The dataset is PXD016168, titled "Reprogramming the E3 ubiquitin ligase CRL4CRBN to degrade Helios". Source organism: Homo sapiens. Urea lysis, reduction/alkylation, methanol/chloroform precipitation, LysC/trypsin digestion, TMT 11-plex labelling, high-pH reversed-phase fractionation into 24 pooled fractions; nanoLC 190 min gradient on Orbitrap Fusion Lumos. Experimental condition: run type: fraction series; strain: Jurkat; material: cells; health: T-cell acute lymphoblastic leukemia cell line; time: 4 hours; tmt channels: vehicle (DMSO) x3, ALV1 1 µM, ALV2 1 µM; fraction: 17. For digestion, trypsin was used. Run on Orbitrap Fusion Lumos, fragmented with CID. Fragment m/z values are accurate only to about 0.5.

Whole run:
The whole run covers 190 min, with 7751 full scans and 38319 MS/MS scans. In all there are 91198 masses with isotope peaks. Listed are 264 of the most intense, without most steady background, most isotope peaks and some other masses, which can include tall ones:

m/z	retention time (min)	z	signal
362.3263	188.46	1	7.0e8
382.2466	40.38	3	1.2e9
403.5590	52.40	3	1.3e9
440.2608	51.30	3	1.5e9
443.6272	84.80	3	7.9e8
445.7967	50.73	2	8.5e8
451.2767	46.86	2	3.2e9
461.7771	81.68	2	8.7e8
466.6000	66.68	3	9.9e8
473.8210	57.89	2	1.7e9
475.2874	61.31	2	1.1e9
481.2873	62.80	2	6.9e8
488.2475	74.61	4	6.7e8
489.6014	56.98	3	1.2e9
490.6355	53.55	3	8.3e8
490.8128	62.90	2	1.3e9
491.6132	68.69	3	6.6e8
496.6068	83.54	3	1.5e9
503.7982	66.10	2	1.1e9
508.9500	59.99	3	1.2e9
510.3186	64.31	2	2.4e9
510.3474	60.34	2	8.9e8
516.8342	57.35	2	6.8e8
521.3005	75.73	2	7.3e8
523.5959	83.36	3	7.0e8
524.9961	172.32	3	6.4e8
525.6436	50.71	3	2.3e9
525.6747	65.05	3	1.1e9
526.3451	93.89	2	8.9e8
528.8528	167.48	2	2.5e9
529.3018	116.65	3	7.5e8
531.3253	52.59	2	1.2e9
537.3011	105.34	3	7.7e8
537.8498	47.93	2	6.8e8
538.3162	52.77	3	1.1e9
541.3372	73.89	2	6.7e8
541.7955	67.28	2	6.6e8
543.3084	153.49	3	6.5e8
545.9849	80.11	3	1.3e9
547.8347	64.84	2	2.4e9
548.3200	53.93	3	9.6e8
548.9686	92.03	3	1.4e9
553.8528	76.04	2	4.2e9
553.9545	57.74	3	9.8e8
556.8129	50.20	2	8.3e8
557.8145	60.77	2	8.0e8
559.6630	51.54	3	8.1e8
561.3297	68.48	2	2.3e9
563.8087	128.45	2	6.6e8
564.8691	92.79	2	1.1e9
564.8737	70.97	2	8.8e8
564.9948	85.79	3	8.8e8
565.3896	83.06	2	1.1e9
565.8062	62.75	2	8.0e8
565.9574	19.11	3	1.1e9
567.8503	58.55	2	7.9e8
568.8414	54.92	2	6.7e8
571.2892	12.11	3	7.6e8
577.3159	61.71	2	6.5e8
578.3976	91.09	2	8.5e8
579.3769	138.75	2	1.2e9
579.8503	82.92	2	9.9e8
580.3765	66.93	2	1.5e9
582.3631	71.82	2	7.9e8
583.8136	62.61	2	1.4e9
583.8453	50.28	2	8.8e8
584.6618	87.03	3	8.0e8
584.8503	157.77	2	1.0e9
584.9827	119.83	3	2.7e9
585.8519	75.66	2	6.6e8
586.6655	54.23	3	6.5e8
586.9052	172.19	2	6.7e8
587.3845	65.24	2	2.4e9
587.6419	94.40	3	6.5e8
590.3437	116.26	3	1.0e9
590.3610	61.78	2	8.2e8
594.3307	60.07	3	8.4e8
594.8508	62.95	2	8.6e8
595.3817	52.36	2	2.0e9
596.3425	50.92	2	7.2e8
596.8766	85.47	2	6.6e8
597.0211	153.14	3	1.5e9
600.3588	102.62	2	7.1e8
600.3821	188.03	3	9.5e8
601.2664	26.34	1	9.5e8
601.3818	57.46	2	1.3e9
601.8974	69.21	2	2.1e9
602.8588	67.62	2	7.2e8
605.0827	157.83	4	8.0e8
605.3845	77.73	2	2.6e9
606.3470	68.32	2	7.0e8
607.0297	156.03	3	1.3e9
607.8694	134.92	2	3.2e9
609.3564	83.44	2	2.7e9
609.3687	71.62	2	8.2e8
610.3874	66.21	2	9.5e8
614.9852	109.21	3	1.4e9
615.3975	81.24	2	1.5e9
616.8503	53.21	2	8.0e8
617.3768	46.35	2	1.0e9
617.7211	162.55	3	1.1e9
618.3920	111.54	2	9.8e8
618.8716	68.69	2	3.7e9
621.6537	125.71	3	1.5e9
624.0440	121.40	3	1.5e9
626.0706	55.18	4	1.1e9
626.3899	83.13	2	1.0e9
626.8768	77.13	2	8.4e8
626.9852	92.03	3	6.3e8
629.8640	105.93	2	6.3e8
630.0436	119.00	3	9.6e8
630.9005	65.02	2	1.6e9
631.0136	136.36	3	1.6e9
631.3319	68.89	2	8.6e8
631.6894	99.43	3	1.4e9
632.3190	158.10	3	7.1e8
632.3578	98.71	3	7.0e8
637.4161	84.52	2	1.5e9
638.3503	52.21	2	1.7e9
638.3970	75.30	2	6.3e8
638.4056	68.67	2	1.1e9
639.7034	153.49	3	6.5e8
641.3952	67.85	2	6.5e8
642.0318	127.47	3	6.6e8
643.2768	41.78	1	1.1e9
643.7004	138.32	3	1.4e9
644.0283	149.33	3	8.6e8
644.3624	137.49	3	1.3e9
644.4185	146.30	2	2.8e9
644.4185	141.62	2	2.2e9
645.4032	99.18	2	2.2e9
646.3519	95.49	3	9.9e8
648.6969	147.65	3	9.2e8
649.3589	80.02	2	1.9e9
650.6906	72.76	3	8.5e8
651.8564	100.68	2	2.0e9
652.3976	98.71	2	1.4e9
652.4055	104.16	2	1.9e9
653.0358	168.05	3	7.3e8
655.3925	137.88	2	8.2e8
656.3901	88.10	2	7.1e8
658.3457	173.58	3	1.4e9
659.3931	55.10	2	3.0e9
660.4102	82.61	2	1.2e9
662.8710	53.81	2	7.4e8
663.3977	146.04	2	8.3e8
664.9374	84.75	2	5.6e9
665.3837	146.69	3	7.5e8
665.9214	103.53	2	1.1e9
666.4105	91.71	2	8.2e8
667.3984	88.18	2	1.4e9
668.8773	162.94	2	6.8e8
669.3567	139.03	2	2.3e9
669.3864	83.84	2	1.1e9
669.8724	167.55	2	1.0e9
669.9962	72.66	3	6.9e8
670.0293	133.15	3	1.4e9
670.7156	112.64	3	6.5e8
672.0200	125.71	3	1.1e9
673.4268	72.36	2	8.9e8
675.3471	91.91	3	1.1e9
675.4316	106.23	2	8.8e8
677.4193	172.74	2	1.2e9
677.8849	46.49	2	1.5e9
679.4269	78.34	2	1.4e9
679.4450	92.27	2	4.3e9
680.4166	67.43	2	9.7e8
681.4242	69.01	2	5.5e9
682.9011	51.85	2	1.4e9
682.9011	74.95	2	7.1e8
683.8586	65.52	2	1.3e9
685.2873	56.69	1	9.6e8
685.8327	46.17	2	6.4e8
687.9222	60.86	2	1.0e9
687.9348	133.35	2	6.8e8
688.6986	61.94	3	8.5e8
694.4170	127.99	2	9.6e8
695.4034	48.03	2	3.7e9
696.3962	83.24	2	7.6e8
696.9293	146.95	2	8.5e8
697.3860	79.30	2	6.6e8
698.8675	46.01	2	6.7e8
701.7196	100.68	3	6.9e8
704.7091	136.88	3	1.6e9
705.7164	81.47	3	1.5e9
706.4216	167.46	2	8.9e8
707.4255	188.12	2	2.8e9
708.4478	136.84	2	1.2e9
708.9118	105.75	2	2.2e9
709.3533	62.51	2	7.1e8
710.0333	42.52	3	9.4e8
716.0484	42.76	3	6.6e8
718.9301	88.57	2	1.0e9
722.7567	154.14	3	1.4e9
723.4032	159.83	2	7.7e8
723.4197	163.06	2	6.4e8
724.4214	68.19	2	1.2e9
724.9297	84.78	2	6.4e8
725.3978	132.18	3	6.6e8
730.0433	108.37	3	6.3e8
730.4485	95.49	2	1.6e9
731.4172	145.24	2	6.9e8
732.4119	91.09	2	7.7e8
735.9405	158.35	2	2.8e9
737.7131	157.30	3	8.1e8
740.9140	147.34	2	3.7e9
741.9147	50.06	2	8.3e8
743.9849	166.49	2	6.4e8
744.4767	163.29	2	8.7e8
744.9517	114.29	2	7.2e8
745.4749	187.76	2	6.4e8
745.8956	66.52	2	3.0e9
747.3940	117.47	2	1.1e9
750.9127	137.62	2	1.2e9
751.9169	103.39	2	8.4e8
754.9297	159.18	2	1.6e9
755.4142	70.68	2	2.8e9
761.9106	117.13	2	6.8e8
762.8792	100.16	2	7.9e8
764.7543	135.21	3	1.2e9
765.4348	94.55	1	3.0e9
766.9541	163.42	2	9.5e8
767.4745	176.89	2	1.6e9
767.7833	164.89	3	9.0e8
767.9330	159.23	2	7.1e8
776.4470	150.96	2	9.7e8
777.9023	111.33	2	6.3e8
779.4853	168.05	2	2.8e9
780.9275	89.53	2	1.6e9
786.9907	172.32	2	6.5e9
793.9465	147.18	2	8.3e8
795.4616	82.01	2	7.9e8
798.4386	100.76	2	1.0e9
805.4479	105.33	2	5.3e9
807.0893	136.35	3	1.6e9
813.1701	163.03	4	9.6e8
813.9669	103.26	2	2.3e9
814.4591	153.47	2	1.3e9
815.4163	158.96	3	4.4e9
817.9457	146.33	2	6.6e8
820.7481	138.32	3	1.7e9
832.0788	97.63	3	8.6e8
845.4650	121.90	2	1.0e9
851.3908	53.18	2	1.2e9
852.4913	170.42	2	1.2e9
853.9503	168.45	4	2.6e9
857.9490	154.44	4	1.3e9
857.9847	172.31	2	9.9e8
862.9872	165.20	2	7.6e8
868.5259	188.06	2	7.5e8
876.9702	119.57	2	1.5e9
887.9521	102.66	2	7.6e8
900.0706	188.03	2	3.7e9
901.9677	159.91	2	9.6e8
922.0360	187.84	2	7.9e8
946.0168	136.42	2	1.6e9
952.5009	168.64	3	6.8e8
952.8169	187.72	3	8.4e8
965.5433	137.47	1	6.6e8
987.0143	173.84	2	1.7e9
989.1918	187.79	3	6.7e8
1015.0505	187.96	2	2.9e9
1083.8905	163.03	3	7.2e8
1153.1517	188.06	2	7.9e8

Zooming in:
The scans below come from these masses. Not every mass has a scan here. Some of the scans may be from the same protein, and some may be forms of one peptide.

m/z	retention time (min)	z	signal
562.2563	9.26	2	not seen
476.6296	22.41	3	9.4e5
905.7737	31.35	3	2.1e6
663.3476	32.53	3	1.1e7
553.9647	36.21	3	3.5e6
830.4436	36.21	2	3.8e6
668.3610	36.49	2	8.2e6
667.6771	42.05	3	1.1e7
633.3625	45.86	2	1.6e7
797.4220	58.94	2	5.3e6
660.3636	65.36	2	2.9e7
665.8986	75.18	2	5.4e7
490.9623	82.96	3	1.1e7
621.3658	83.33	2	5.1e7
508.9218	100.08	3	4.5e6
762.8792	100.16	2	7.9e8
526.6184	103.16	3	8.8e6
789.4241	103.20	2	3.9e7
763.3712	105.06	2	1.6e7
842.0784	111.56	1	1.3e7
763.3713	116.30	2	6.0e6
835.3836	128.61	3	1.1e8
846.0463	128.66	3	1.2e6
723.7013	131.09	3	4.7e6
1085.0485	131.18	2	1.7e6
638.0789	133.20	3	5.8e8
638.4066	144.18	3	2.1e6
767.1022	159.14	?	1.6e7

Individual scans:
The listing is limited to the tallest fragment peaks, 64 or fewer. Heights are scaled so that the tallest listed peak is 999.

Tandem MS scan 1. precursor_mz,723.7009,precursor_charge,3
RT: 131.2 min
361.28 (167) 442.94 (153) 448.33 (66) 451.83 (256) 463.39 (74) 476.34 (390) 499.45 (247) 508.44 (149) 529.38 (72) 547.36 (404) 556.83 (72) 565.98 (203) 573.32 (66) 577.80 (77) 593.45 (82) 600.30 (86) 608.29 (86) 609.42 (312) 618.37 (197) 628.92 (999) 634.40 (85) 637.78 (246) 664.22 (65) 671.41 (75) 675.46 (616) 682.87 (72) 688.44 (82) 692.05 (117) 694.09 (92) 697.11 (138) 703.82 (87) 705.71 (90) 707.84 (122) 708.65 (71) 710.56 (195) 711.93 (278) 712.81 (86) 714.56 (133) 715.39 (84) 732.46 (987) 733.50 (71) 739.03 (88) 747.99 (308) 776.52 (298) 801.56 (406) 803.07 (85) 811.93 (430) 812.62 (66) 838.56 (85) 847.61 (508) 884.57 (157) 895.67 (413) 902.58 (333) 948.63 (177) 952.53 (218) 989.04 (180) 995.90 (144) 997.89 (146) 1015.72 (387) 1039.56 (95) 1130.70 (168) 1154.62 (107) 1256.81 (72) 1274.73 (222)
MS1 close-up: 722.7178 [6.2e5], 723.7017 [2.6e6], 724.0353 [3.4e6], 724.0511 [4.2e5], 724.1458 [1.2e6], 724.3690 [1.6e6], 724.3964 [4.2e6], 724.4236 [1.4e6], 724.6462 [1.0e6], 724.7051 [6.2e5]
Call: [TMT6plex]-TLEDLTLDSGYGGAADSVR [secure]
Source protein: Ankyrin repeat- and BTB/POZ domain-containing protein 3 (ABTB3, A6QL63)
Annotated peaks: 361.28: y3 | 448.33: y9++ | 476.34: y4 | 529.38: y5-H2O | 547.36: y5 | 573.32: b3 | 577.80: y12++ | 609.42: b9++ | 618.37: y6 | 628.92: b10-H2O++ | 634.40: y13++ | 637.78: b10++ | 671.41: b4-NH3 | 675.46: y7 | 688.44: b4 | 710.56: b11-H2O++ | 732.46: y8 | 733.50: y8 isotope | 739.03: b12-H2O++ | 747.99: b12++ | 776.52: b13++ | 801.56: b5 | 803.07: b14-H2O++ | 811.93: b14++ | 838.56: b15-H2O++ | 847.61: b15++ | 884.57: b6-H2O | 902.58: b6 | 948.63: b17++ | 952.53: y10 | 989.04: b18-H2O++ | 1015.72: b7 | 1039.56: y11 | 1130.70: b8 | 1154.62: y12 | 1256.81: b10-H2O | 1274.73: b10

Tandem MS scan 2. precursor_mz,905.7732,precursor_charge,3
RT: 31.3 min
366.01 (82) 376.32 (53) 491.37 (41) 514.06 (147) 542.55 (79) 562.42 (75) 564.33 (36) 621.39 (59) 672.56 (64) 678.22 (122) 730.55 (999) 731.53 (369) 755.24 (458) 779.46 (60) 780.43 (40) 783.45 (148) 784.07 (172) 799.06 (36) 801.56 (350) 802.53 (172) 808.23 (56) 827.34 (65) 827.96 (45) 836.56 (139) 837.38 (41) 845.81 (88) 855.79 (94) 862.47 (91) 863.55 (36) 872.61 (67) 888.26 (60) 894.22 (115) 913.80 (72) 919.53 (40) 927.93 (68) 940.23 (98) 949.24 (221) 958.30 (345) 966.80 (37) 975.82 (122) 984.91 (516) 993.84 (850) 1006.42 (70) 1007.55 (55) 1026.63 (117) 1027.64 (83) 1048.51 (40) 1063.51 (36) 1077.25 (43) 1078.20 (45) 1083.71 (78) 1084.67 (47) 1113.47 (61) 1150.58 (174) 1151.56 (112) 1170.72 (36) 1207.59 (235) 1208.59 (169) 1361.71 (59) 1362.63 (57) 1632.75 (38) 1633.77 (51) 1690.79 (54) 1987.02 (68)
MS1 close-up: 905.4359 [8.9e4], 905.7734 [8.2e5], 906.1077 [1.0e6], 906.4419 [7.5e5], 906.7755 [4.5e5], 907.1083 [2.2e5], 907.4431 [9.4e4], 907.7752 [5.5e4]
Call: [TMT6plex]-SC[Carbamidomethyl]SGPGSGSGSGPGPSSGPGAAPAADK[TMT6plex] [secure]
Source protein: Ankyrin repeat- and BTB/POZ domain-containing protein 3 (ABTB3, A6QL63)
Annotated peaks: 366.01: y5++ | 376.32: y1 | 491.37: y2 | 514.06: y9++ | 542.55: y10++ | 562.42: y3 | 564.33: b3 | 621.39: b4 | 672.56: b14-H2O++ | 678.22: y13++ | 730.55: y5 | 731.53: y5 isotope | 755.24: y15++ | 783.45: y16++ | 801.56: y6 | 802.53: y6 isotope | 836.56: b18-H2O++ | 845.81: b18++ | 855.79: y18++ | 862.47: b7 | 863.55: b7 isotope | 872.61: y7 | 894.22: b19++ | 919.53: b8 | 949.24: b21-H2O++ | 958.30: b21++ | 984.91: b22-H2O++ | 993.84: b22++ | 1006.42: b9 | 1007.55: b9 isotope | 1026.63: y9 | 1027.64: y9 isotope | 1063.51: b10 | 1083.71: y10 | 1084.67: y10 isotope | 1150.58: b11 | 1151.56: b11 isotope | 1170.72: y11 | 1207.59: b12 | 1208.59: b12 isotope | 1361.71: b14 | 1362.63: b14 isotope | 1632.75: b17

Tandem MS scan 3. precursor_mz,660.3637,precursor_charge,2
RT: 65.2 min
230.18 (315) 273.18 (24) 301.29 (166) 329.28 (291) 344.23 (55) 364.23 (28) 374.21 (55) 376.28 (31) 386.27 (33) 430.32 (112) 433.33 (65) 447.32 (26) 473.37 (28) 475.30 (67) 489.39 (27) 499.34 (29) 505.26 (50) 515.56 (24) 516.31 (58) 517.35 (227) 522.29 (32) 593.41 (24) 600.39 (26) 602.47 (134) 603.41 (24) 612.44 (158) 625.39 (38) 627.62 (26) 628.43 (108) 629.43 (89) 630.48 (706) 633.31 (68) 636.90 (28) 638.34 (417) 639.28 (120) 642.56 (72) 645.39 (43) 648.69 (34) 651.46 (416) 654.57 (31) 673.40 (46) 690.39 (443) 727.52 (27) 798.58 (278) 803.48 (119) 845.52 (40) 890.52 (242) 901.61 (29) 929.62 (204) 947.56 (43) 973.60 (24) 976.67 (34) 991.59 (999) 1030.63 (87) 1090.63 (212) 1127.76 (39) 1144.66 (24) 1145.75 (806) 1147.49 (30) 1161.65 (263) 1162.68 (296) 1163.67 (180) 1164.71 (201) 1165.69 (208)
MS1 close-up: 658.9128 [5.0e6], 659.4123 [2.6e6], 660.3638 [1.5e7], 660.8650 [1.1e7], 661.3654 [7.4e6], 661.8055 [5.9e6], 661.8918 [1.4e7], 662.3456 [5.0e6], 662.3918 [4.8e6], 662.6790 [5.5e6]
Call: [TMT6plex]-VTSLPAMTDR [secure]
Source protein: Mediator of RNA polymerase II transcription subunit 1 (MED1, Q15648)
Annotated peaks: 273.18: y2-NH3 | 301.29: a1 | 329.28: b1 | 374.21: y3-NH3 | 430.32: b2 | 489.39: a3 | 499.34: b3-H2O | 505.26: y4-NH3 | 517.35: b3 | 522.29: y4 | 593.41: y5 | 602.47: a4 | 612.44: b4-H2O | 630.48: b4 | 651.46: parent-H2O++ | 673.40: y6-NH3 | 690.39: y6 | 727.52: b5 | 798.58: b6 | 803.48: y7 | 890.52: y8 | 901.61: a7 | 929.62: b7 | 973.60: y9-H2O | 991.59: y9 | 1030.63: b8 | 1127.76: b9-H2O | 1145.75: b9

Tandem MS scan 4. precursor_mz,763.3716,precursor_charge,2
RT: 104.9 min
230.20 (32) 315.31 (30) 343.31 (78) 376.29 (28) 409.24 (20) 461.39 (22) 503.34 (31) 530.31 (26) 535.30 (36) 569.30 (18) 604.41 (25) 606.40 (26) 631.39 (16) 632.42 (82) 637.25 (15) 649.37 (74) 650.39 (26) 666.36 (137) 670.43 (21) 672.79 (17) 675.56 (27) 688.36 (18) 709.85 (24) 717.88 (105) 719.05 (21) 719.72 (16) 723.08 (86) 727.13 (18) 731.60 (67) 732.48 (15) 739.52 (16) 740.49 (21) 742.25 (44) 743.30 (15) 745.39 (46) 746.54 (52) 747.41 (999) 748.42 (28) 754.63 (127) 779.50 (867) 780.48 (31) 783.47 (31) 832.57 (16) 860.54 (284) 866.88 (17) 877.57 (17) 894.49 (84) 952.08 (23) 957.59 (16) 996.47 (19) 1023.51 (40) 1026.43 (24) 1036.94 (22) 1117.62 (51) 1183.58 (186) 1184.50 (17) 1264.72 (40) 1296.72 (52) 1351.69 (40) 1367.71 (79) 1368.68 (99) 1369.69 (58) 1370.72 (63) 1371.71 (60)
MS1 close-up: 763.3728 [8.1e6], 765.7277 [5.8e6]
Call: [TMT6plex]-LC[Carbamidomethyl]Q[Deamidated]DLPC[Carbamidomethyl]FSR [secure]
Source protein: Histone acetyltransferase type B catalytic subunit (HAT1, O14929)
Annotated peaks: 315.31: a1 | 343.31: b1 | 409.24: y3 | 503.34: b2 | 569.30: y4 | 604.41: a3 | 632.42: b3 | 649.37: y5-NH3 | 650.39: y5-NH3 isotope | 666.36: y5 | 747.41: b4 | 748.42: b4 isotope | 754.63: parent-H2O++ | 779.50: y6 | 780.48: y6 isotope | 860.54: b5 | 894.49: y7 | 957.59: b6 | 1023.51: y8 | 1117.62: b7 | 1183.58: y9 | 1184.50: y9 isotope | 1264.72: b8 | 1351.69: b9

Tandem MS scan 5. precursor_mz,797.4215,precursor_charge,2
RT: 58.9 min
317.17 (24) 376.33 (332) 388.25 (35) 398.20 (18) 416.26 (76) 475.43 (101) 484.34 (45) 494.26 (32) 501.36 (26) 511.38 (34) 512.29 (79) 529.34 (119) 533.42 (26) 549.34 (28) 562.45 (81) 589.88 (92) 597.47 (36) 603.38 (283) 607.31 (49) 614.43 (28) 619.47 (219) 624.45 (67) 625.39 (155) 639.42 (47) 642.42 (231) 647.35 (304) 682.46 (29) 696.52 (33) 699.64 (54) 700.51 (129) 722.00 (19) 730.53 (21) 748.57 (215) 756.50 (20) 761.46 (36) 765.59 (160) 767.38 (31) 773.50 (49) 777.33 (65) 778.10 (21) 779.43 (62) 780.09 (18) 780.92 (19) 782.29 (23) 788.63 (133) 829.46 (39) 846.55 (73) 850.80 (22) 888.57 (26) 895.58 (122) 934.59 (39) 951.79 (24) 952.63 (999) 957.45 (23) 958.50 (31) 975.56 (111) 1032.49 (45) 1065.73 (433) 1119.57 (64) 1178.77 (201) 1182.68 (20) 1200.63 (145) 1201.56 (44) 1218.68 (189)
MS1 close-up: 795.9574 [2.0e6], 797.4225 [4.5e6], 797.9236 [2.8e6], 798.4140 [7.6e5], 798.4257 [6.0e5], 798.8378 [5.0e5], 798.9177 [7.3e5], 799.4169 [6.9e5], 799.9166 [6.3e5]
Call: SDNVLLGM[Oxidation]EGSVK[TMT6plex] [secure]
Source protein: Serine/threonine-protein kinase PAK 2 (PAK2, Q13177)
Annotated peaks: 317.17: b3 | 376.33: y1 | 388.25: a4 | 398.20: b4-H2O | 416.26: b4 | 475.43: y2 | 501.36: a5 | 511.38: b5-H2O | 512.29: b5-NH3 | 529.34: b5 | 533.42: y8++ | 562.45: y3 | 589.88: y9++ | 614.43: a6 | 619.47: y4 | 624.45: b6-H2O | 625.39: b6-NH3 | 642.42: b6 | 682.46: b7-NH3 | 696.52: y11++ | 730.53: y5-H2O | 748.57: y5 | 788.63: parent-H2O++ | 829.46: b8-NH3 | 846.55: b8 | 895.58: y6 | 934.59: y7-H2O | 952.63: y7 | 957.45: b9-H2O | 958.50: b9-NH3 | 975.56: b9 | 1032.49: b10 | 1065.73: y8 | 1119.57: b11 | 1178.77: y9 | 1200.63: b12-H2O | 1218.68: b12

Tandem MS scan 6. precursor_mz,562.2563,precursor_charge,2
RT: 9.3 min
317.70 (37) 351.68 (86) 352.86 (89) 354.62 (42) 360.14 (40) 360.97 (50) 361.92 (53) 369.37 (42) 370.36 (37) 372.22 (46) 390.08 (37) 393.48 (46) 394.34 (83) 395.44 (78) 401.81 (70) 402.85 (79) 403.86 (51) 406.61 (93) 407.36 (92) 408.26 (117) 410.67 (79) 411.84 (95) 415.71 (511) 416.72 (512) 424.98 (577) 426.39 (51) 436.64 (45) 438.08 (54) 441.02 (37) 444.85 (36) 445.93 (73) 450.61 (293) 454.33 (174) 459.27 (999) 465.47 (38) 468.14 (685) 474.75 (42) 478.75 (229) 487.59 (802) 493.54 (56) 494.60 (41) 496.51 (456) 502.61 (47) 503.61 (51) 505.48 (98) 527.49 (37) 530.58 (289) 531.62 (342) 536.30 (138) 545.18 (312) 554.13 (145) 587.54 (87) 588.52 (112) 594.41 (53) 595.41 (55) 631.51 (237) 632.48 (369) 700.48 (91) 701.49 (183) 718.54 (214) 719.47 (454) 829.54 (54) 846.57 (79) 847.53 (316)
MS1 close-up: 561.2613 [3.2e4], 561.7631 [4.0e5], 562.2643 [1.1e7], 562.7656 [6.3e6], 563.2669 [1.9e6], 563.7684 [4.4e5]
Call: none found

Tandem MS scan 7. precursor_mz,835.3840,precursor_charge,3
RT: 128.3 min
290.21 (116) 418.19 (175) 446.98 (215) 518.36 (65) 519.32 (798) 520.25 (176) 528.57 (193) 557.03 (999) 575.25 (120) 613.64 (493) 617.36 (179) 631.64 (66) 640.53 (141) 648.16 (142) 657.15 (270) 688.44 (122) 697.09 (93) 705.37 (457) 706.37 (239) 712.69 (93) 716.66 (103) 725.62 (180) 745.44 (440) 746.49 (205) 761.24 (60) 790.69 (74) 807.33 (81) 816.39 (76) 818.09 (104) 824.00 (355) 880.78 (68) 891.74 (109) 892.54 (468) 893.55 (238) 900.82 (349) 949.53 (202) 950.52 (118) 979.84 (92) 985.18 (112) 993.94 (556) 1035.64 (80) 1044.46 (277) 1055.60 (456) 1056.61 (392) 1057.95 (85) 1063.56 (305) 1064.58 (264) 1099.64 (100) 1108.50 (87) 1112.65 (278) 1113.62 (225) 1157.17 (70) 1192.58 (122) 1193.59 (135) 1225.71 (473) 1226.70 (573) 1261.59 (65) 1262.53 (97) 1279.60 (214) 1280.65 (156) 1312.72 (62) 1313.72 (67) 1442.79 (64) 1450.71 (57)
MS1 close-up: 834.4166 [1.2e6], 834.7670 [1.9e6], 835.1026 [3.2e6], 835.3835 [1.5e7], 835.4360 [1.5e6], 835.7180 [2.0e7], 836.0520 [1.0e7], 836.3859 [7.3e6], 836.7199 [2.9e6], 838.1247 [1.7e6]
Call: [TMT6plex]-C[Carbamidomethyl]QVQFYGLSENDEWTQDR [secure]
Source protein: M1-specific T cell receptor beta chain (TRB, P0DSE2) (or a close relative)
Annotated peaks: 290.21: y2 | 418.19: y3 | 446.98: b5++ | 518.36: b2 | 519.32: y4 | 520.25: y4 isotope | 528.57: b6++ | 557.03: b7++ | 613.64: b8++ | 617.36: b3 | 640.53: y10++ | 657.15: b9++ | 697.09: y11++ | 705.37: y5 | 706.37: y5 isotope | 725.62: y12++ | 745.44: b4 | 746.49: b4 isotope | 807.33: y13++ | 816.39: y6-H2O | 880.78: y14++ | 892.54: b5 | 893.55: b5 isotope | 900.82: b13++ | 949.53: y7 | 950.52: y7 isotope | 993.94: y16++ or b14++ | 1044.46: b15++ | 1055.60: b6 | 1057.95: y17++ | 1063.56: y8 | 1112.65: b7 | 1113.62: b7 isotope | 1192.58: y9 | 1225.71: b8 | 1261.59: y10-H2O | 1262.53: y10-NH3 | 1279.60: y10 | 1280.65: y10 isotope | 1312.72: b9

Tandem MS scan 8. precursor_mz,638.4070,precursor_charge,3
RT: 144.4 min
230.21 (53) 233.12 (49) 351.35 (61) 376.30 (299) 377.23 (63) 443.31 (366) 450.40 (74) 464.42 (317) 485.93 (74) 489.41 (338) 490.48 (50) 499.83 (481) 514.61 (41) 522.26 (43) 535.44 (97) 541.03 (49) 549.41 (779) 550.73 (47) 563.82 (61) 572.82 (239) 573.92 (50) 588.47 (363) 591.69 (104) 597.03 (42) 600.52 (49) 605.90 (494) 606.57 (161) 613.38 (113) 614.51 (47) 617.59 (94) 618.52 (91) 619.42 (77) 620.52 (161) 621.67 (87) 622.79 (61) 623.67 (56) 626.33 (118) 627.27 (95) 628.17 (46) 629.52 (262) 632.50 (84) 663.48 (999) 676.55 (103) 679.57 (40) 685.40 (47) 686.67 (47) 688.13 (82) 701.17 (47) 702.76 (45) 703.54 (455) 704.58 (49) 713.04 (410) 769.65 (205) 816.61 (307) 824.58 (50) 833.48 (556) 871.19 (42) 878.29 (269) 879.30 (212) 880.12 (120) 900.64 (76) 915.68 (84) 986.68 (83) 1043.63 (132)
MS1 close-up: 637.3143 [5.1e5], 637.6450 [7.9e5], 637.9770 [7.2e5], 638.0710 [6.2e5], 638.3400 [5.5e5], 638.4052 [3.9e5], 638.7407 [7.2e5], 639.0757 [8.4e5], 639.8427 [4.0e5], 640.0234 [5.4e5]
Call: [TMT6plex]-K[TMT6plex]N[Deamidated]PQAVLDVLK[TMT6plex] [favoured]; else [TMT6plex]-K[TMT6plex]NPQ[Deamidated]AVLDVLK[TMT6plex] [outside chance]
Source protein: Serine/threonine-protein kinase PAK 2 (PAK2, Q13177) (or a close relative)
Annotated peaks under the best match: 376.30: y1 | 377.23: y1 isotope | 464.42: b4++ | 489.41: y2 | 490.48: y2 isotope | 499.83: b5++ | 549.41: b6++ | 588.47: y3 | 605.90: b7++ | 606.57: y9++ | 632.50: parent-H2O+++ | 663.48: b8++ | 703.54: y4 | 704.58: y4 isotope | 713.04: b9++ | 769.65: b10++ | 816.61: y5 | 915.68: y6 | 986.68: y7

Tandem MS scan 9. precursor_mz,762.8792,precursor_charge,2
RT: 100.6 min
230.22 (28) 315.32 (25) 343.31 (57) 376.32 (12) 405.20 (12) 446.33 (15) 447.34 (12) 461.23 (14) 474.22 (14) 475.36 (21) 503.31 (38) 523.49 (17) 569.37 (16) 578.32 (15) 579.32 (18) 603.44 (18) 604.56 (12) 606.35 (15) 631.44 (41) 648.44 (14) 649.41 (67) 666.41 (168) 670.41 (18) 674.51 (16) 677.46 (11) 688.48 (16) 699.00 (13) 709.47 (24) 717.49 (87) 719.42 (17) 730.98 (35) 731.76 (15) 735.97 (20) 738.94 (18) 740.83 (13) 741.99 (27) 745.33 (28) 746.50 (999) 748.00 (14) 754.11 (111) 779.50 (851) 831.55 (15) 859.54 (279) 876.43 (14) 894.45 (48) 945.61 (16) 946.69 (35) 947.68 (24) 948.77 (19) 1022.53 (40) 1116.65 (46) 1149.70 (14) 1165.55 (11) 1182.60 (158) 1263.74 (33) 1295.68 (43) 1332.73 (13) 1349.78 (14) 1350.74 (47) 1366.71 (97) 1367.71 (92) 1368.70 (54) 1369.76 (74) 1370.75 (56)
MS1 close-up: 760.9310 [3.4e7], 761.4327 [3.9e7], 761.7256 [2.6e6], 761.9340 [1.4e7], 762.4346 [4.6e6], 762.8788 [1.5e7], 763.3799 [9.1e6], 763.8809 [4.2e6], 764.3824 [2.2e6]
Compared with scan 4, the neutral mass is about 0.98 Da lighter. Shared peaks include scan 4's b1, b2, y4, y5, y6 and y7.
Call: [TMT6plex]-LC[Carbamidomethyl]QDLPC[Carbamidomethyl]FSR [secure]
Source protein: Histone acetyltransferase type B catalytic subunit (HAT1, O14929)
Annotated peaks: 315.32: a1 | 343.31: b1 | 475.36: a2 | 503.31: b2 | 569.37: y4 | 631.44: b3 | 649.41: y5-NH3 | 666.41: y5 | 746.50: b4 | 754.11: parent-H2O++ | 779.50: y6 | 859.54: b5 | 894.45: y7 | 1022.53: y8 | 1116.65: b7 | 1182.60: y9 | 1263.74: b8 | 1350.74: b9

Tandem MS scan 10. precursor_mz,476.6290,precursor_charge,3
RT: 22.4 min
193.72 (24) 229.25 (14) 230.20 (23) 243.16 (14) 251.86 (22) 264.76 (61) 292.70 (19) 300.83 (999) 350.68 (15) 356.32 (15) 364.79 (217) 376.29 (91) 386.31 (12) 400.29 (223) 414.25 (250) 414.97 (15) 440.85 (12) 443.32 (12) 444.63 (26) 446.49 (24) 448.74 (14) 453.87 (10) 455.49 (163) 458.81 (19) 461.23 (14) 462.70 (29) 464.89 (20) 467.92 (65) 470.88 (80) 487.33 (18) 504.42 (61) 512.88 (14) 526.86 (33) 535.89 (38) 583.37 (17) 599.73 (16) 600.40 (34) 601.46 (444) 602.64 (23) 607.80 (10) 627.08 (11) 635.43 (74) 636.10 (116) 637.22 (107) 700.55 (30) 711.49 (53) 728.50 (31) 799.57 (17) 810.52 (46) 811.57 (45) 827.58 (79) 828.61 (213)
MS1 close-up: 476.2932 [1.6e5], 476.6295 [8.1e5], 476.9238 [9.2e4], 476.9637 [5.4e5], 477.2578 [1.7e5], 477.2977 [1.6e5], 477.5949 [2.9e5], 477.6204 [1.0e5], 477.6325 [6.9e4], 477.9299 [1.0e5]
Call: [TMT6plex]-RVDQVPQK[TMT6plex] [secure]
Source protein: Isoform 3 of Sp110 nuclear body protein (SP110, Q9HB58-3) (or a close relative)
Annotated peaks: 193.72: b1++ | 300.83: b3++ | 364.79: b4++ | 376.29: y1 | 414.25: b5++ | 504.42: y2 | 526.86: b7++ | 600.40: b3 | 601.46: y3 | 602.64: y3 isotope | 700.55: y4 | 711.49: b4-NH3 | 728.50: b4 | 810.52: b5-NH3 | 827.58: b5 | 828.61: y5

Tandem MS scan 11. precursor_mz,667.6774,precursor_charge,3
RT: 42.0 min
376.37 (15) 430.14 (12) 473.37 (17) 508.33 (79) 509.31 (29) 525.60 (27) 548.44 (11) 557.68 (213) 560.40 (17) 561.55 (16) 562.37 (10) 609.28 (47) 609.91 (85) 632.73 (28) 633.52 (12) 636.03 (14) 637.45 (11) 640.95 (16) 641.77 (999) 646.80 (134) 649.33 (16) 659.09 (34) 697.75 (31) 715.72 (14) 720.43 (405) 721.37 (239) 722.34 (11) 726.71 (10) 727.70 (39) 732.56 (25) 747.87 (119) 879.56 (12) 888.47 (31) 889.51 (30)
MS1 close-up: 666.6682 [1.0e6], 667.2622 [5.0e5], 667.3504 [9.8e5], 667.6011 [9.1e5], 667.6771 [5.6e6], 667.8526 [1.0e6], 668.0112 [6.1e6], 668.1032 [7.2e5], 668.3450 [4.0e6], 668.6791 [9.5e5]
Call: [TMT6plex]-YDPDPAPHM[Oxidation]ENLK[TMT6plex] [probable]
Source protein: Kinetochore-associated protein NSL1 homolog (NSL1, Q96IY1)
Annotated peaks: 508.33: b2 | 509.31: b2 isotope | 557.68: y7++ | 641.77: y9++ | 720.43: b4 | 721.37: b4 isotope | 732.56: y4 | 747.87: b11-H2O++ or y11++ | 888.47: b6

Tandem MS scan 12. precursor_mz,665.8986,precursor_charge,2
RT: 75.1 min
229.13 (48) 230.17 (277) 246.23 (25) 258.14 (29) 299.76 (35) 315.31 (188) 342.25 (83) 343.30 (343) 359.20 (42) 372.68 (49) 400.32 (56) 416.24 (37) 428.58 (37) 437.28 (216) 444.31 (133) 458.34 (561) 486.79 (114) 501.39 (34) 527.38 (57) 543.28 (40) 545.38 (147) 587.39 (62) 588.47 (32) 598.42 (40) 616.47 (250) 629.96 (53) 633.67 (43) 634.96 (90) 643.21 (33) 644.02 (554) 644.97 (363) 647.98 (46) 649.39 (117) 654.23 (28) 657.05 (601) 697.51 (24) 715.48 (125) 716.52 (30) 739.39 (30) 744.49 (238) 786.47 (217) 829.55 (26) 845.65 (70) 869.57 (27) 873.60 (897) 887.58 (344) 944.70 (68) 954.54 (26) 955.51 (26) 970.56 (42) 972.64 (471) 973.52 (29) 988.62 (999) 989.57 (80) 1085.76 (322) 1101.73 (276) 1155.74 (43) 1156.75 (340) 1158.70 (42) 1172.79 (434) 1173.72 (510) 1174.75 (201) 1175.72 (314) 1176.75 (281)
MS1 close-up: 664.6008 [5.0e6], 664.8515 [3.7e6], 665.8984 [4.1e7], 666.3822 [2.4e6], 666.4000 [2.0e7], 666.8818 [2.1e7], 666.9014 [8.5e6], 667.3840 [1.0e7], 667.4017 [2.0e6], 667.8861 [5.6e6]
Call: [TMT6plex]-LTTAQEVLAR [secure]
Source protein: DNA replication factor Cdt1 (CDT1, Q9H211)
Annotated peaks: 229.13: y2-NH3 | 246.23: y2 | 315.31: a1 | 342.25: y3-NH3 | 343.30: b1 | 359.20: y3 | 444.31: b2 or y8++ | 458.34: y4 | 527.38: b3-H2O | 545.38: b3 | 587.39: y5 | 598.42: b4-H2O | 616.47: b4 | 657.05: parent-H2O++ | 697.51: y6-H2O | 715.48: y6 | 744.49: b5 | 786.47: y7 | 845.65: a6 | 869.57: y8-H2O | 873.60: b6 | 887.58: y8 | 944.70: a7 | 954.54: b7-H2O | 970.56: y9-H2O | 972.64: b7 | 973.52: b7 isotope | 988.62: y9 | 989.57: y9 isotope | 1085.76: b8 | 1156.75: b9

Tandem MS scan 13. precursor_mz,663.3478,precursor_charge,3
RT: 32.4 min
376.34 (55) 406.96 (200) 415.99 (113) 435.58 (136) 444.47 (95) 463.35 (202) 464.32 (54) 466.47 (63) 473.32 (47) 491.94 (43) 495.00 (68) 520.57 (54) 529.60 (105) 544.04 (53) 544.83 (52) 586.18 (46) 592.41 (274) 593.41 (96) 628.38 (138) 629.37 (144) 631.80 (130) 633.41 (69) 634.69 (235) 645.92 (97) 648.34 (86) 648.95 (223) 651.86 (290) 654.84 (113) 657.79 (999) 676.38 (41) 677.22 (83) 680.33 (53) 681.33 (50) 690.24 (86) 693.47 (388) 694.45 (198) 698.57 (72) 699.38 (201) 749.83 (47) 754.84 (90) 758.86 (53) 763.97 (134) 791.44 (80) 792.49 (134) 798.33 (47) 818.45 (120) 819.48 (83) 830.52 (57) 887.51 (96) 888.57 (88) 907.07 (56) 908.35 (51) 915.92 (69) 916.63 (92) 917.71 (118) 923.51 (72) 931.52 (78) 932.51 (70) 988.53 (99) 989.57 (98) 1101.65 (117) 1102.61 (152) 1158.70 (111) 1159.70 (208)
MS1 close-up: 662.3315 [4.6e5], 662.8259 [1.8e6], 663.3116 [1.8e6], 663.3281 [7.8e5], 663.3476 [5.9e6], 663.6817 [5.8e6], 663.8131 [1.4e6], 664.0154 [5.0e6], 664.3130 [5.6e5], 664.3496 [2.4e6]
Call: [TMT6plex]-NEC[Carbamidomethyl]GQLGLGHTESK[TMT6plex] [secure]
Source protein: E3 ISG15--protein ligase HERC5 (HERC5, Q9UII4)
Annotated peaks: 376.34: y1 | 415.99: y5++ | 444.47: y6++ | 463.35: y2 | 464.32: y2 isotope | 473.32: b2 | 491.94: y7-H2O++ | 495.00: b7++ | 529.60: y8++ | 586.18: y9++ | 592.41: y3 | 593.41: y3 isotope | 633.41: b3 | 648.34: b10++ | 657.79: parent-H2O+++ | 676.38: y4-NH3 | 693.47: y4 | 694.45: y4 isotope | 818.45: b5 | 830.52: y5 | 887.51: y6 | 931.52: b6 | 988.53: b7 | 1101.65: b8 | 1158.70: b9

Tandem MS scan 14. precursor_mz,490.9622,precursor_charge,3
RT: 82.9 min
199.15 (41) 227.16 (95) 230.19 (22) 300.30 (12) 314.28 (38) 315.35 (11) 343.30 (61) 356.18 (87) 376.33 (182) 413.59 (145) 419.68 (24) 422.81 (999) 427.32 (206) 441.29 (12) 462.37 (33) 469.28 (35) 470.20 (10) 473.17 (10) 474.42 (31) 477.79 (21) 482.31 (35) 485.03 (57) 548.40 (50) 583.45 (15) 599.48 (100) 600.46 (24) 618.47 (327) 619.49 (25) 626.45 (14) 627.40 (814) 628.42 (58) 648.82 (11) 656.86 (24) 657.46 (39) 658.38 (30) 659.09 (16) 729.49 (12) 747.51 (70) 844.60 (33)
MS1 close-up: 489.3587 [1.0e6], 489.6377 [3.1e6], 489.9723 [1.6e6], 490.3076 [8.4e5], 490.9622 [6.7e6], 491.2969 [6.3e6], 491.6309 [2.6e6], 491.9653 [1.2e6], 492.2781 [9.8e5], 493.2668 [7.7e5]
Call: [TMT6plex]-LFHPEELK[TMT6plex] [secure]
Source protein: E3 ISG15--protein ligase HERC5 (HERC5, Q9UII4)
Annotated peaks: 314.28: b3++ | 343.30: b1 | 376.33: y1 | 422.81: y5++ | 427.32: b5++ | 462.37: a2 | 485.03: parent-H2O+++ | 548.40: b7++ | 599.48: a3 | 618.47: y3 | 619.49: y3 isotope | 627.40: b3 | 628.42: b3 isotope | 747.51: y4 | 844.60: y5

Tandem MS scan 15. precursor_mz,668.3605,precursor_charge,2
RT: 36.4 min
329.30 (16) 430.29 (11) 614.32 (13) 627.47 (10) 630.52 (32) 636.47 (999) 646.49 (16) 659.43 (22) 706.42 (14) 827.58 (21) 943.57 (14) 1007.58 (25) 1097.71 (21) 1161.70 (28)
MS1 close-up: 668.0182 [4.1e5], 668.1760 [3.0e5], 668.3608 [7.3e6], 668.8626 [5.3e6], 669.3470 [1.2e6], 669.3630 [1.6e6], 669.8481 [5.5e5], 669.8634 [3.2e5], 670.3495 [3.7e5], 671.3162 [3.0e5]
Compared with scan 3, this peptide measures about 15.99 Da heavier. Recurring here: that scan's b1, b2 and b4. Moved by the same mass: that scan's b9 to 1161.70, y6 to 706.42, y9 to 1007.58.
Call: [TMT6plex]-VTSLPAM[Oxidation]TDR [probable]
Source protein: Mediator of RNA polymerase II transcription subunit 1 (MED1, Q15648)
Annotated peaks: 329.30: b1 | 430.29: b2 | 630.52: b4 | 659.43: parent-H2O++ | 706.42: y6 | 1007.58: y9 | 1161.70: b9

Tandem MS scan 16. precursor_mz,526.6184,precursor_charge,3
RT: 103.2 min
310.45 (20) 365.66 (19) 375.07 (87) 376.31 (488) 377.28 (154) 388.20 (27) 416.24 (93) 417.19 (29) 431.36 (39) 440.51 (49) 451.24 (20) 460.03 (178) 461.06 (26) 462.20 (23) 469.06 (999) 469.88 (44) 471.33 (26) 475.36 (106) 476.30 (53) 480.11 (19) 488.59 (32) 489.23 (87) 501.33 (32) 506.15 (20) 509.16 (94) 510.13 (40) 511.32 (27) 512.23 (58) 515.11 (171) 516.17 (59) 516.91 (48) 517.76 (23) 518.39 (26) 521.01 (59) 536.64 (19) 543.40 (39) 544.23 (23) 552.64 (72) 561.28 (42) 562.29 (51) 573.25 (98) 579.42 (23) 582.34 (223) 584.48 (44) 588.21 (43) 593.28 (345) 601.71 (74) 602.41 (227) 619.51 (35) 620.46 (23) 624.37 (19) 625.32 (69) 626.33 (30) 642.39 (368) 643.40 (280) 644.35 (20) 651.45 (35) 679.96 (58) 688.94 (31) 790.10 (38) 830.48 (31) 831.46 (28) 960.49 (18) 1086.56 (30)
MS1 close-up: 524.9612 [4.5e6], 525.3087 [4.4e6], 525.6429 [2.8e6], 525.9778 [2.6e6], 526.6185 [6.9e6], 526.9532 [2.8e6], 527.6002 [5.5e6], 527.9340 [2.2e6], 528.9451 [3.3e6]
Compared with scan 5, this peptide measures about 16.00 Da lighter. The peaks in common include that scan's b4, b6, y1, y2 and y4. Moved by the same mass, divided by the ion's charge: scan 5's b8 to 830.48, y9++ to 582.34.
Call: SDNVLLGMEGSVK[TMT6plex] [secure]
Source protein: Serine/threonine-protein kinase PAK 2 (PAK2, Q13177)
Annotated peaks: 375.07: y5++ | 376.31: y1 | 377.28: y1 isotope | 416.24: b4 | 417.19: b4 isotope | 460.03: y7-H2O++ | 469.06: y7++ | 475.36: y2 | 501.33: a5 | 509.16: b10++ | 512.23: b5-NH3 | 582.34: y9++ | 593.28: b12-H2O++ | 619.51: y4 | 625.32: b6-NH3 | 626.33: b6-NH3 isotope | 642.39: b6 | 830.48: b8

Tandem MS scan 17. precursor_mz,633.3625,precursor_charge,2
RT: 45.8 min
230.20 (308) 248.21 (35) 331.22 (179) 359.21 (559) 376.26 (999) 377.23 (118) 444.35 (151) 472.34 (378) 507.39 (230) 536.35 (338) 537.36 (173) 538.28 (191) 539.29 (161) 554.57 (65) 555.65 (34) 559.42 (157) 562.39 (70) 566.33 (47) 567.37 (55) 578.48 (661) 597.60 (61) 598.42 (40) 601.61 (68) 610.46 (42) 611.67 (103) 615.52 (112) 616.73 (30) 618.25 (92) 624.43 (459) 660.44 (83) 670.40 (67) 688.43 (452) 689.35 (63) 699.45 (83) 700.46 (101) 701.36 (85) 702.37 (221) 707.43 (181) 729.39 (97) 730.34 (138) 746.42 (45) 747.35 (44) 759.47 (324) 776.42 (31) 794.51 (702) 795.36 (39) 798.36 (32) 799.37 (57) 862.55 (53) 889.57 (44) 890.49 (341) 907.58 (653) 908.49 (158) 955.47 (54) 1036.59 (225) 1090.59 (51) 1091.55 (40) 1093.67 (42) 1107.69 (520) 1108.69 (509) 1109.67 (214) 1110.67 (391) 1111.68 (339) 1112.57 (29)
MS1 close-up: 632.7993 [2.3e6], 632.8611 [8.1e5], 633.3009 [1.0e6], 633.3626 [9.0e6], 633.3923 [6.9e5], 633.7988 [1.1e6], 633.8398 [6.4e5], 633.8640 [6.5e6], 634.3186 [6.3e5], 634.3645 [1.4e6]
Call: [TMT6plex]-EISEAMK[TMT6plex] [secure]
Source protein: Kinetochore-associated protein NSL1 homolog (NSL1, Q96IY1)
Annotated peaks: 331.22: a1 | 359.21: b1 | 376.26: y1 | 377.23: y1 isotope | 444.35: a2 | 472.34: b2 | 507.39: y2 | 559.42: b3 | 578.48: y3 | 624.43: parent-H2O++ | 660.44: a4 | 670.40: b4-H2O | 688.43: b4 | 707.43: y4 | 759.47: b5 | 776.42: y5-H2O | 794.51: y5 | 795.36: y5 isotope | 862.55: a6 | 889.57: y6-H2O | 890.49: b6 | 907.58: y6 | 908.49: y6 isotope

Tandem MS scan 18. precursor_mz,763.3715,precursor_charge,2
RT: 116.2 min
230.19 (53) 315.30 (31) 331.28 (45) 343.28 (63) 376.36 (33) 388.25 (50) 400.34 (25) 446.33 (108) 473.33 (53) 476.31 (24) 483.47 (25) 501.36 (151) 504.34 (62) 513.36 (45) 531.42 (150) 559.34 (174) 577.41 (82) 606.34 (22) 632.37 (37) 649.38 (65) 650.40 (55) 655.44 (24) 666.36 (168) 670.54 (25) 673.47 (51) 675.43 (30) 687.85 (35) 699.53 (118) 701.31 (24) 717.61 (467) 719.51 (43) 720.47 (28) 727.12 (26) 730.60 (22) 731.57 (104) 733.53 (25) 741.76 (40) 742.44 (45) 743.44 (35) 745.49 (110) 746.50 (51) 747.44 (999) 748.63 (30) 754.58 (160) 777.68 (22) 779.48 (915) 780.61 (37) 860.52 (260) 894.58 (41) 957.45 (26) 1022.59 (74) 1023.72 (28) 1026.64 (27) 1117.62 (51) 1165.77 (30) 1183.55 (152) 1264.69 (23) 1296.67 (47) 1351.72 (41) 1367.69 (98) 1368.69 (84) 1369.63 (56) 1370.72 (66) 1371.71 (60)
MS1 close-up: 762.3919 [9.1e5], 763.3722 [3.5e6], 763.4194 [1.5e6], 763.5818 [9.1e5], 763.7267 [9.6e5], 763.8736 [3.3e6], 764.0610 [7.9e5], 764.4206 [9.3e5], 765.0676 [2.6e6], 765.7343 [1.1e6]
Same precursor as scan 4, but 11 min later. Shared peaks include scan 4's b6, b7, b8, b9, y5, y6, y7 and y9.
Call: [TMT6plex]-LC[Carbamidomethyl]Q[Deamidated]DLPC[Carbamidomethyl]FSR [secure]
Source protein: Histone acetyltransferase type B catalytic subunit (HAT1, O14929)
Annotated peaks: 315.30: a1 | 343.28: b1 | 632.37: b3 | 649.38: y5-NH3 | 666.36: y5 | 719.51: a4 | 747.44: b4 | 748.63: b4 isotope | 754.58: parent-H2O++ | 779.48: y6 | 780.61: y6 isotope | 860.52: b5 | 894.58: y7 | 957.45: b6 | 1117.62: b7 | 1183.55: y9 | 1264.69: b8 | 1351.72: b9

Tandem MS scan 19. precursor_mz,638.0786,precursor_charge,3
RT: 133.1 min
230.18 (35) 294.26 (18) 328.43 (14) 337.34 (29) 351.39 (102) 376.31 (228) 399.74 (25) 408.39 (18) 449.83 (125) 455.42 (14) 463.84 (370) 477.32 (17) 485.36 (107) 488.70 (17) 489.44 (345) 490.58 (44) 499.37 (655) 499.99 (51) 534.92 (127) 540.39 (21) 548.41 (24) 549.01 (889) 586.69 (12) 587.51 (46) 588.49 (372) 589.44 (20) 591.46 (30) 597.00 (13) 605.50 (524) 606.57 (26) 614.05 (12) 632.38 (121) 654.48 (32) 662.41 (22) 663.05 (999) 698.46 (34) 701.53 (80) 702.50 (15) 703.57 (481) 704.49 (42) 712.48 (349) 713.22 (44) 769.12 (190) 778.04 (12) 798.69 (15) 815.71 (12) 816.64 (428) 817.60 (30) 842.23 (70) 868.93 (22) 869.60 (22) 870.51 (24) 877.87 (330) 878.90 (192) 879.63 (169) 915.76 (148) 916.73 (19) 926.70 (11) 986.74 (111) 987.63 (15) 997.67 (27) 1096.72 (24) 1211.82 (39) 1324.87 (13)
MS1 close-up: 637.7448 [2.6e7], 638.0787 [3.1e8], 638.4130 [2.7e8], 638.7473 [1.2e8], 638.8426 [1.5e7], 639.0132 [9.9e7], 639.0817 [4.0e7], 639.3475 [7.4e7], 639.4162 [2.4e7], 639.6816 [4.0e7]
Call: [TMT6plex]-K[TMT6plex]NPQAVLDVLK[TMT6plex] [secure]
Source protein: Serine/threonine-protein kinase PAK 2 (PAK2, Q13177) (or a close relative)
Annotated peaks: 351.39: b2++ | 376.31: y1 | 463.84: b4++ | 489.44: y2 | 490.58: y2 isotope | 499.37: b5++ | 549.01: b6++ | 587.51: b1 | 588.49: y3 | 589.44: y3 isotope | 605.50: b7++ | 632.38: parent-H2O+++ | 663.05: b8++ | 701.53: b2 | 702.50: b2 isotope | 703.57: y4 | 704.49: y4 isotope | 712.48: b9++ | 769.12: b10++ | 816.64: y5 | 817.60: y5 isotope | 915.76: y6 | 916.73: y6 isotope | 926.70: b4 | 986.74: y7 | 987.63: y7 isotope | 997.67: b5 | 1096.72: b6 | 1211.82: y9 | 1324.87: b8

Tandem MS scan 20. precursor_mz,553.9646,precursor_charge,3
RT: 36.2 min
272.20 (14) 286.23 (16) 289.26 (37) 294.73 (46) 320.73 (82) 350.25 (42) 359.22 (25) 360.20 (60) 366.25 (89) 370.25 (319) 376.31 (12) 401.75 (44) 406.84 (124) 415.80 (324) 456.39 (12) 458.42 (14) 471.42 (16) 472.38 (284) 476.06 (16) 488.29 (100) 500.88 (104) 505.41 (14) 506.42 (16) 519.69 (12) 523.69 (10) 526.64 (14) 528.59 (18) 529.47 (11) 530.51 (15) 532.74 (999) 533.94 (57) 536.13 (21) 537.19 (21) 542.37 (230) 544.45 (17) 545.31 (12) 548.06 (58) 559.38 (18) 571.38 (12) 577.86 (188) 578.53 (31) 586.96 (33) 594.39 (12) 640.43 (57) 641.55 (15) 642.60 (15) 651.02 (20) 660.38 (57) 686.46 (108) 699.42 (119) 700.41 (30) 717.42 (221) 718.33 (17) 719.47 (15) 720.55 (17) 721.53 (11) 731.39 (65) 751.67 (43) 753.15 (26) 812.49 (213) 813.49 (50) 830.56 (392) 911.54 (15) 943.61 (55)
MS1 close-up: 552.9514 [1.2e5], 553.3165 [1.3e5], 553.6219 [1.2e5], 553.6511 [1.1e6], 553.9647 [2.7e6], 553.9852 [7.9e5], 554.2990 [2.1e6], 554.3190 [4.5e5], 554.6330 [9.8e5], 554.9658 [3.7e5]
Call: [TMT6plex]-VNQC[Carbamidomethyl]VIGTAQANR [secure]
Source protein: Kinesin-like protein KIFC1 (KIFC1, Q9BW19)
Annotated peaks: 289.26: y2 | 350.25: y7-H2O++ | 359.22: y7++ | 360.20: y3 | 366.25: b4++ | 415.80: y8++ | 472.38: b6++ | 488.29: y4 | 500.88: b7++ | 542.37: b8-H2O++ or y5-NH3 | 577.86: b9-H2O++ | 586.96: b9++ | 660.38: y6 | 686.46: b11++ | 699.42: y7-H2O | 717.42: y7 | 718.33: y7 isotope | 731.39: b4 | 812.49: b5-H2O or y8-H2O | 830.56: y8 or b5 | 943.61: b6

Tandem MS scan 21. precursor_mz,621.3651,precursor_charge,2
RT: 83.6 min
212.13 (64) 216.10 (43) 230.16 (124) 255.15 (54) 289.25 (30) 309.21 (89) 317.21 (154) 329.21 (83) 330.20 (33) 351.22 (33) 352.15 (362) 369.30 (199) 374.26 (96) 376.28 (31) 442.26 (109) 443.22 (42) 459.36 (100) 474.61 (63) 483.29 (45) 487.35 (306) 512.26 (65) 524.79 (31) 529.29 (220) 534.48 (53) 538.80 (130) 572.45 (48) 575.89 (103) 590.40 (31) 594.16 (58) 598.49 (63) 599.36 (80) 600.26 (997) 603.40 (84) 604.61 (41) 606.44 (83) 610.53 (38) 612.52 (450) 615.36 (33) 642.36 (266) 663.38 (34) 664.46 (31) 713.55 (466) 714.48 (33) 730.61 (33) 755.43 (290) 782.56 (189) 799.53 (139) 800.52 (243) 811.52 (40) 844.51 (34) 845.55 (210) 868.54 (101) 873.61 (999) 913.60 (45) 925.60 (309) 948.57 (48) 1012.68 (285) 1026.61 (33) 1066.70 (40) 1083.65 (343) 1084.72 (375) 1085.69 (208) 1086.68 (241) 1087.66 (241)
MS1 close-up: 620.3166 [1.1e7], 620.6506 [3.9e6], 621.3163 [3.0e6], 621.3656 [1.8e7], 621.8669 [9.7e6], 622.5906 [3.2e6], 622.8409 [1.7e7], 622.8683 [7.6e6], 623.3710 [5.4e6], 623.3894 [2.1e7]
Call: [TMT6plex]-SGLLLC[Carbamidomethyl]PPR [secure]
Source protein: Isoform 3 of Sp110 nuclear body protein (SP110, Q9HB58-3) (or a close relative)
Annotated peaks: 255.15: y2-NH3 | 289.25: a1 | 317.21: b1 | 351.22: y3-H2O | 369.30: y3 | 374.26: b2 | 459.36: a3 | 487.35: b3 | 512.26: y4-NH3 | 529.29: y4 | 572.45: a4 | 612.52: parent-H2O++ | 642.36: y5 | 713.55: b5 | 714.48: b5 isotope | 755.43: y6 | 845.55: a6 | 868.54: y7 | 873.61: b6 | 925.60: y8

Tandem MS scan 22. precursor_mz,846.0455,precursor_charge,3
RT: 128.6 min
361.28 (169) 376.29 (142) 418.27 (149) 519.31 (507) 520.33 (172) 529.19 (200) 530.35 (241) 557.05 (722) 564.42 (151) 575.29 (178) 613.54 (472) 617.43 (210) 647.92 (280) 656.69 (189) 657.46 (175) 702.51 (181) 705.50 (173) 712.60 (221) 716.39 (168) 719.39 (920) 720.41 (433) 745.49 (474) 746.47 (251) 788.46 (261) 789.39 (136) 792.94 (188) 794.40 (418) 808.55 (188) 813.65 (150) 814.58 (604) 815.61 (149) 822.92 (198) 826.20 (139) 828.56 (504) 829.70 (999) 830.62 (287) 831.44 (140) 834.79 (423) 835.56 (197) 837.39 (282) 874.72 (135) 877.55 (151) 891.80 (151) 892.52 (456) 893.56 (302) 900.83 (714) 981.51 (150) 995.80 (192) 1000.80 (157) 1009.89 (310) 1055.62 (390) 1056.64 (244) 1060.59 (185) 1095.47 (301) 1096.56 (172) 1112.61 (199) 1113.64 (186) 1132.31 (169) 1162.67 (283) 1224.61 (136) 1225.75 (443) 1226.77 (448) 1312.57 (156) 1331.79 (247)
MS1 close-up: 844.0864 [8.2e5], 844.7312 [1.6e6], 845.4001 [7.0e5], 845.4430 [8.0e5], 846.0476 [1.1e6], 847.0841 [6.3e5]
Call: no reliable match

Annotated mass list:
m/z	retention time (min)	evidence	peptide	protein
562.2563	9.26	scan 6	no label	-
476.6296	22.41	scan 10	[TMT6plex]-RVDQVPQK[TMT6plex]	SP110 (or a close relative)
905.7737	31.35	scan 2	[TMT6plex]-SC[Carbamidomethyl]SGPGSGSGSGPGPSSGPGAAPAADK[TMT6plex]	ABTB3
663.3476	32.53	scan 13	[TMT6plex]-NEC[Carbamidomethyl]GQLGLGHTESK[TMT6plex]	HERC5
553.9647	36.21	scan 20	[TMT6plex]-VNQC[Carbamidomethyl]VIGTAQANR	KIFC1
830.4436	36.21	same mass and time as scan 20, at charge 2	[TMT6plex]-VNQC[Carbamidomethyl]VIGTAQANR	KIFC1
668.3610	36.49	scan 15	[TMT6plex]-VTSLPAM[Oxidation]TDR	MED1
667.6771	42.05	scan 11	[TMT6plex]-YDPDPAPHM[Oxidation]ENLK[TMT6plex]	NSL1
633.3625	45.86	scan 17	[TMT6plex]-EISEAMK[TMT6plex]	NSL1
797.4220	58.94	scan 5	SDNVLLGM[Oxidation]EGSVK[TMT6plex]	PAK2
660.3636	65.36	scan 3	[TMT6plex]-VTSLPAMTDR	MED1
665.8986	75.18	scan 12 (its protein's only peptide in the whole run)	[TMT6plex]-LTTAQEVLAR	CDT1 (rests on one peptide)
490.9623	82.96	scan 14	[TMT6plex]-LFHPEELK[TMT6plex]	HERC5
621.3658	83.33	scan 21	[TMT6plex]-SGLLLC[Carbamidomethyl]PPR	SP110 (or a close relative)
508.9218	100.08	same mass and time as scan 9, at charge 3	[TMT6plex]-LC[Carbamidomethyl]QDLPC[Carbamidomethyl]FSR	HAT1
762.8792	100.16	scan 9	[TMT6plex]-LC[Carbamidomethyl]QDLPC[Carbamidomethyl]FSR	HAT1
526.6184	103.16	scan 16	SDNVLLGMEGSVK[TMT6plex]	PAK2
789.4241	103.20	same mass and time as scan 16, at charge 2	SDNVLLGMEGSVK[TMT6plex]	PAK2
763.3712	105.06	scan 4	[TMT6plex]-LC[Carbamidomethyl]Q[Deamidated]DLPC[Carbamidomethyl]FSR	HAT1
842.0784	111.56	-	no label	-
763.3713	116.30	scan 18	[TMT6plex]-LC[Carbamidomethyl]Q[Deamidated]DLPC[Carbamidomethyl]FSR	HAT1
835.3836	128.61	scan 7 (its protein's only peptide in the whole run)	[TMT6plex]-C[Carbamidomethyl]QVQFYGLSENDEWTQDR	TRB (or a close relative) (rests on one peptide)
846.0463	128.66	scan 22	no label	-
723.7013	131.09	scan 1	[TMT6plex]-TLEDLTLDSGYGGAADSVR	ABTB3
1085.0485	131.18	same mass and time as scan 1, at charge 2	[TMT6plex]-TLEDLTLDSGYGGAADSVR	ABTB3
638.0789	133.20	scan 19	[TMT6plex]-K[TMT6plex]NPQAVLDVLK[TMT6plex]	PAK2 (or a close relative)
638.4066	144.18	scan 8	[TMT6plex]-K[TMT6plex]N[Deamidated]PQAVLDVLK[TMT6plex] (site uncertain)	PAK2 (or a close relative)
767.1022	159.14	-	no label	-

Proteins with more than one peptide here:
- Scans 1 and 2: 2 peptides of Ankyrin repeat- and BTB/POZ domain-containing protein 3 (ABTB3, A6QL63). These scans cover residues 12-30 and 260-286 of its 1104 residues.
- Scans 5, 8, 16 and 19: 2 peptides of Serine/threonine-protein kinase PAK 2 (PAK2, Q13177). These scans cover residues 118-128 and 371-383 of its 524 residues. 1 of the peptides could also come from a close relative.
- Scans 10 and 21: 2 peptides of Isoform 3 of Sp110 nuclear body protein (SP110, Q9HB58-3). These scans cover residues 314-321 and 531-539 of its 549 residues. Each could also come from a close relative.
- Scans 11 and 17: 2 peptides of Kinetochore-associated protein NSL1 homolog (NSL1, Q96IY1). These scans cover residues 162-174 and 183-189 of its 281 residues.
- Scans 13 and 14: 2 peptides of E3 ISG15--protein ligase HERC5 (HERC5, Q9UII4). These scans cover residues 218-231 and 899-906 of its 1024 residues.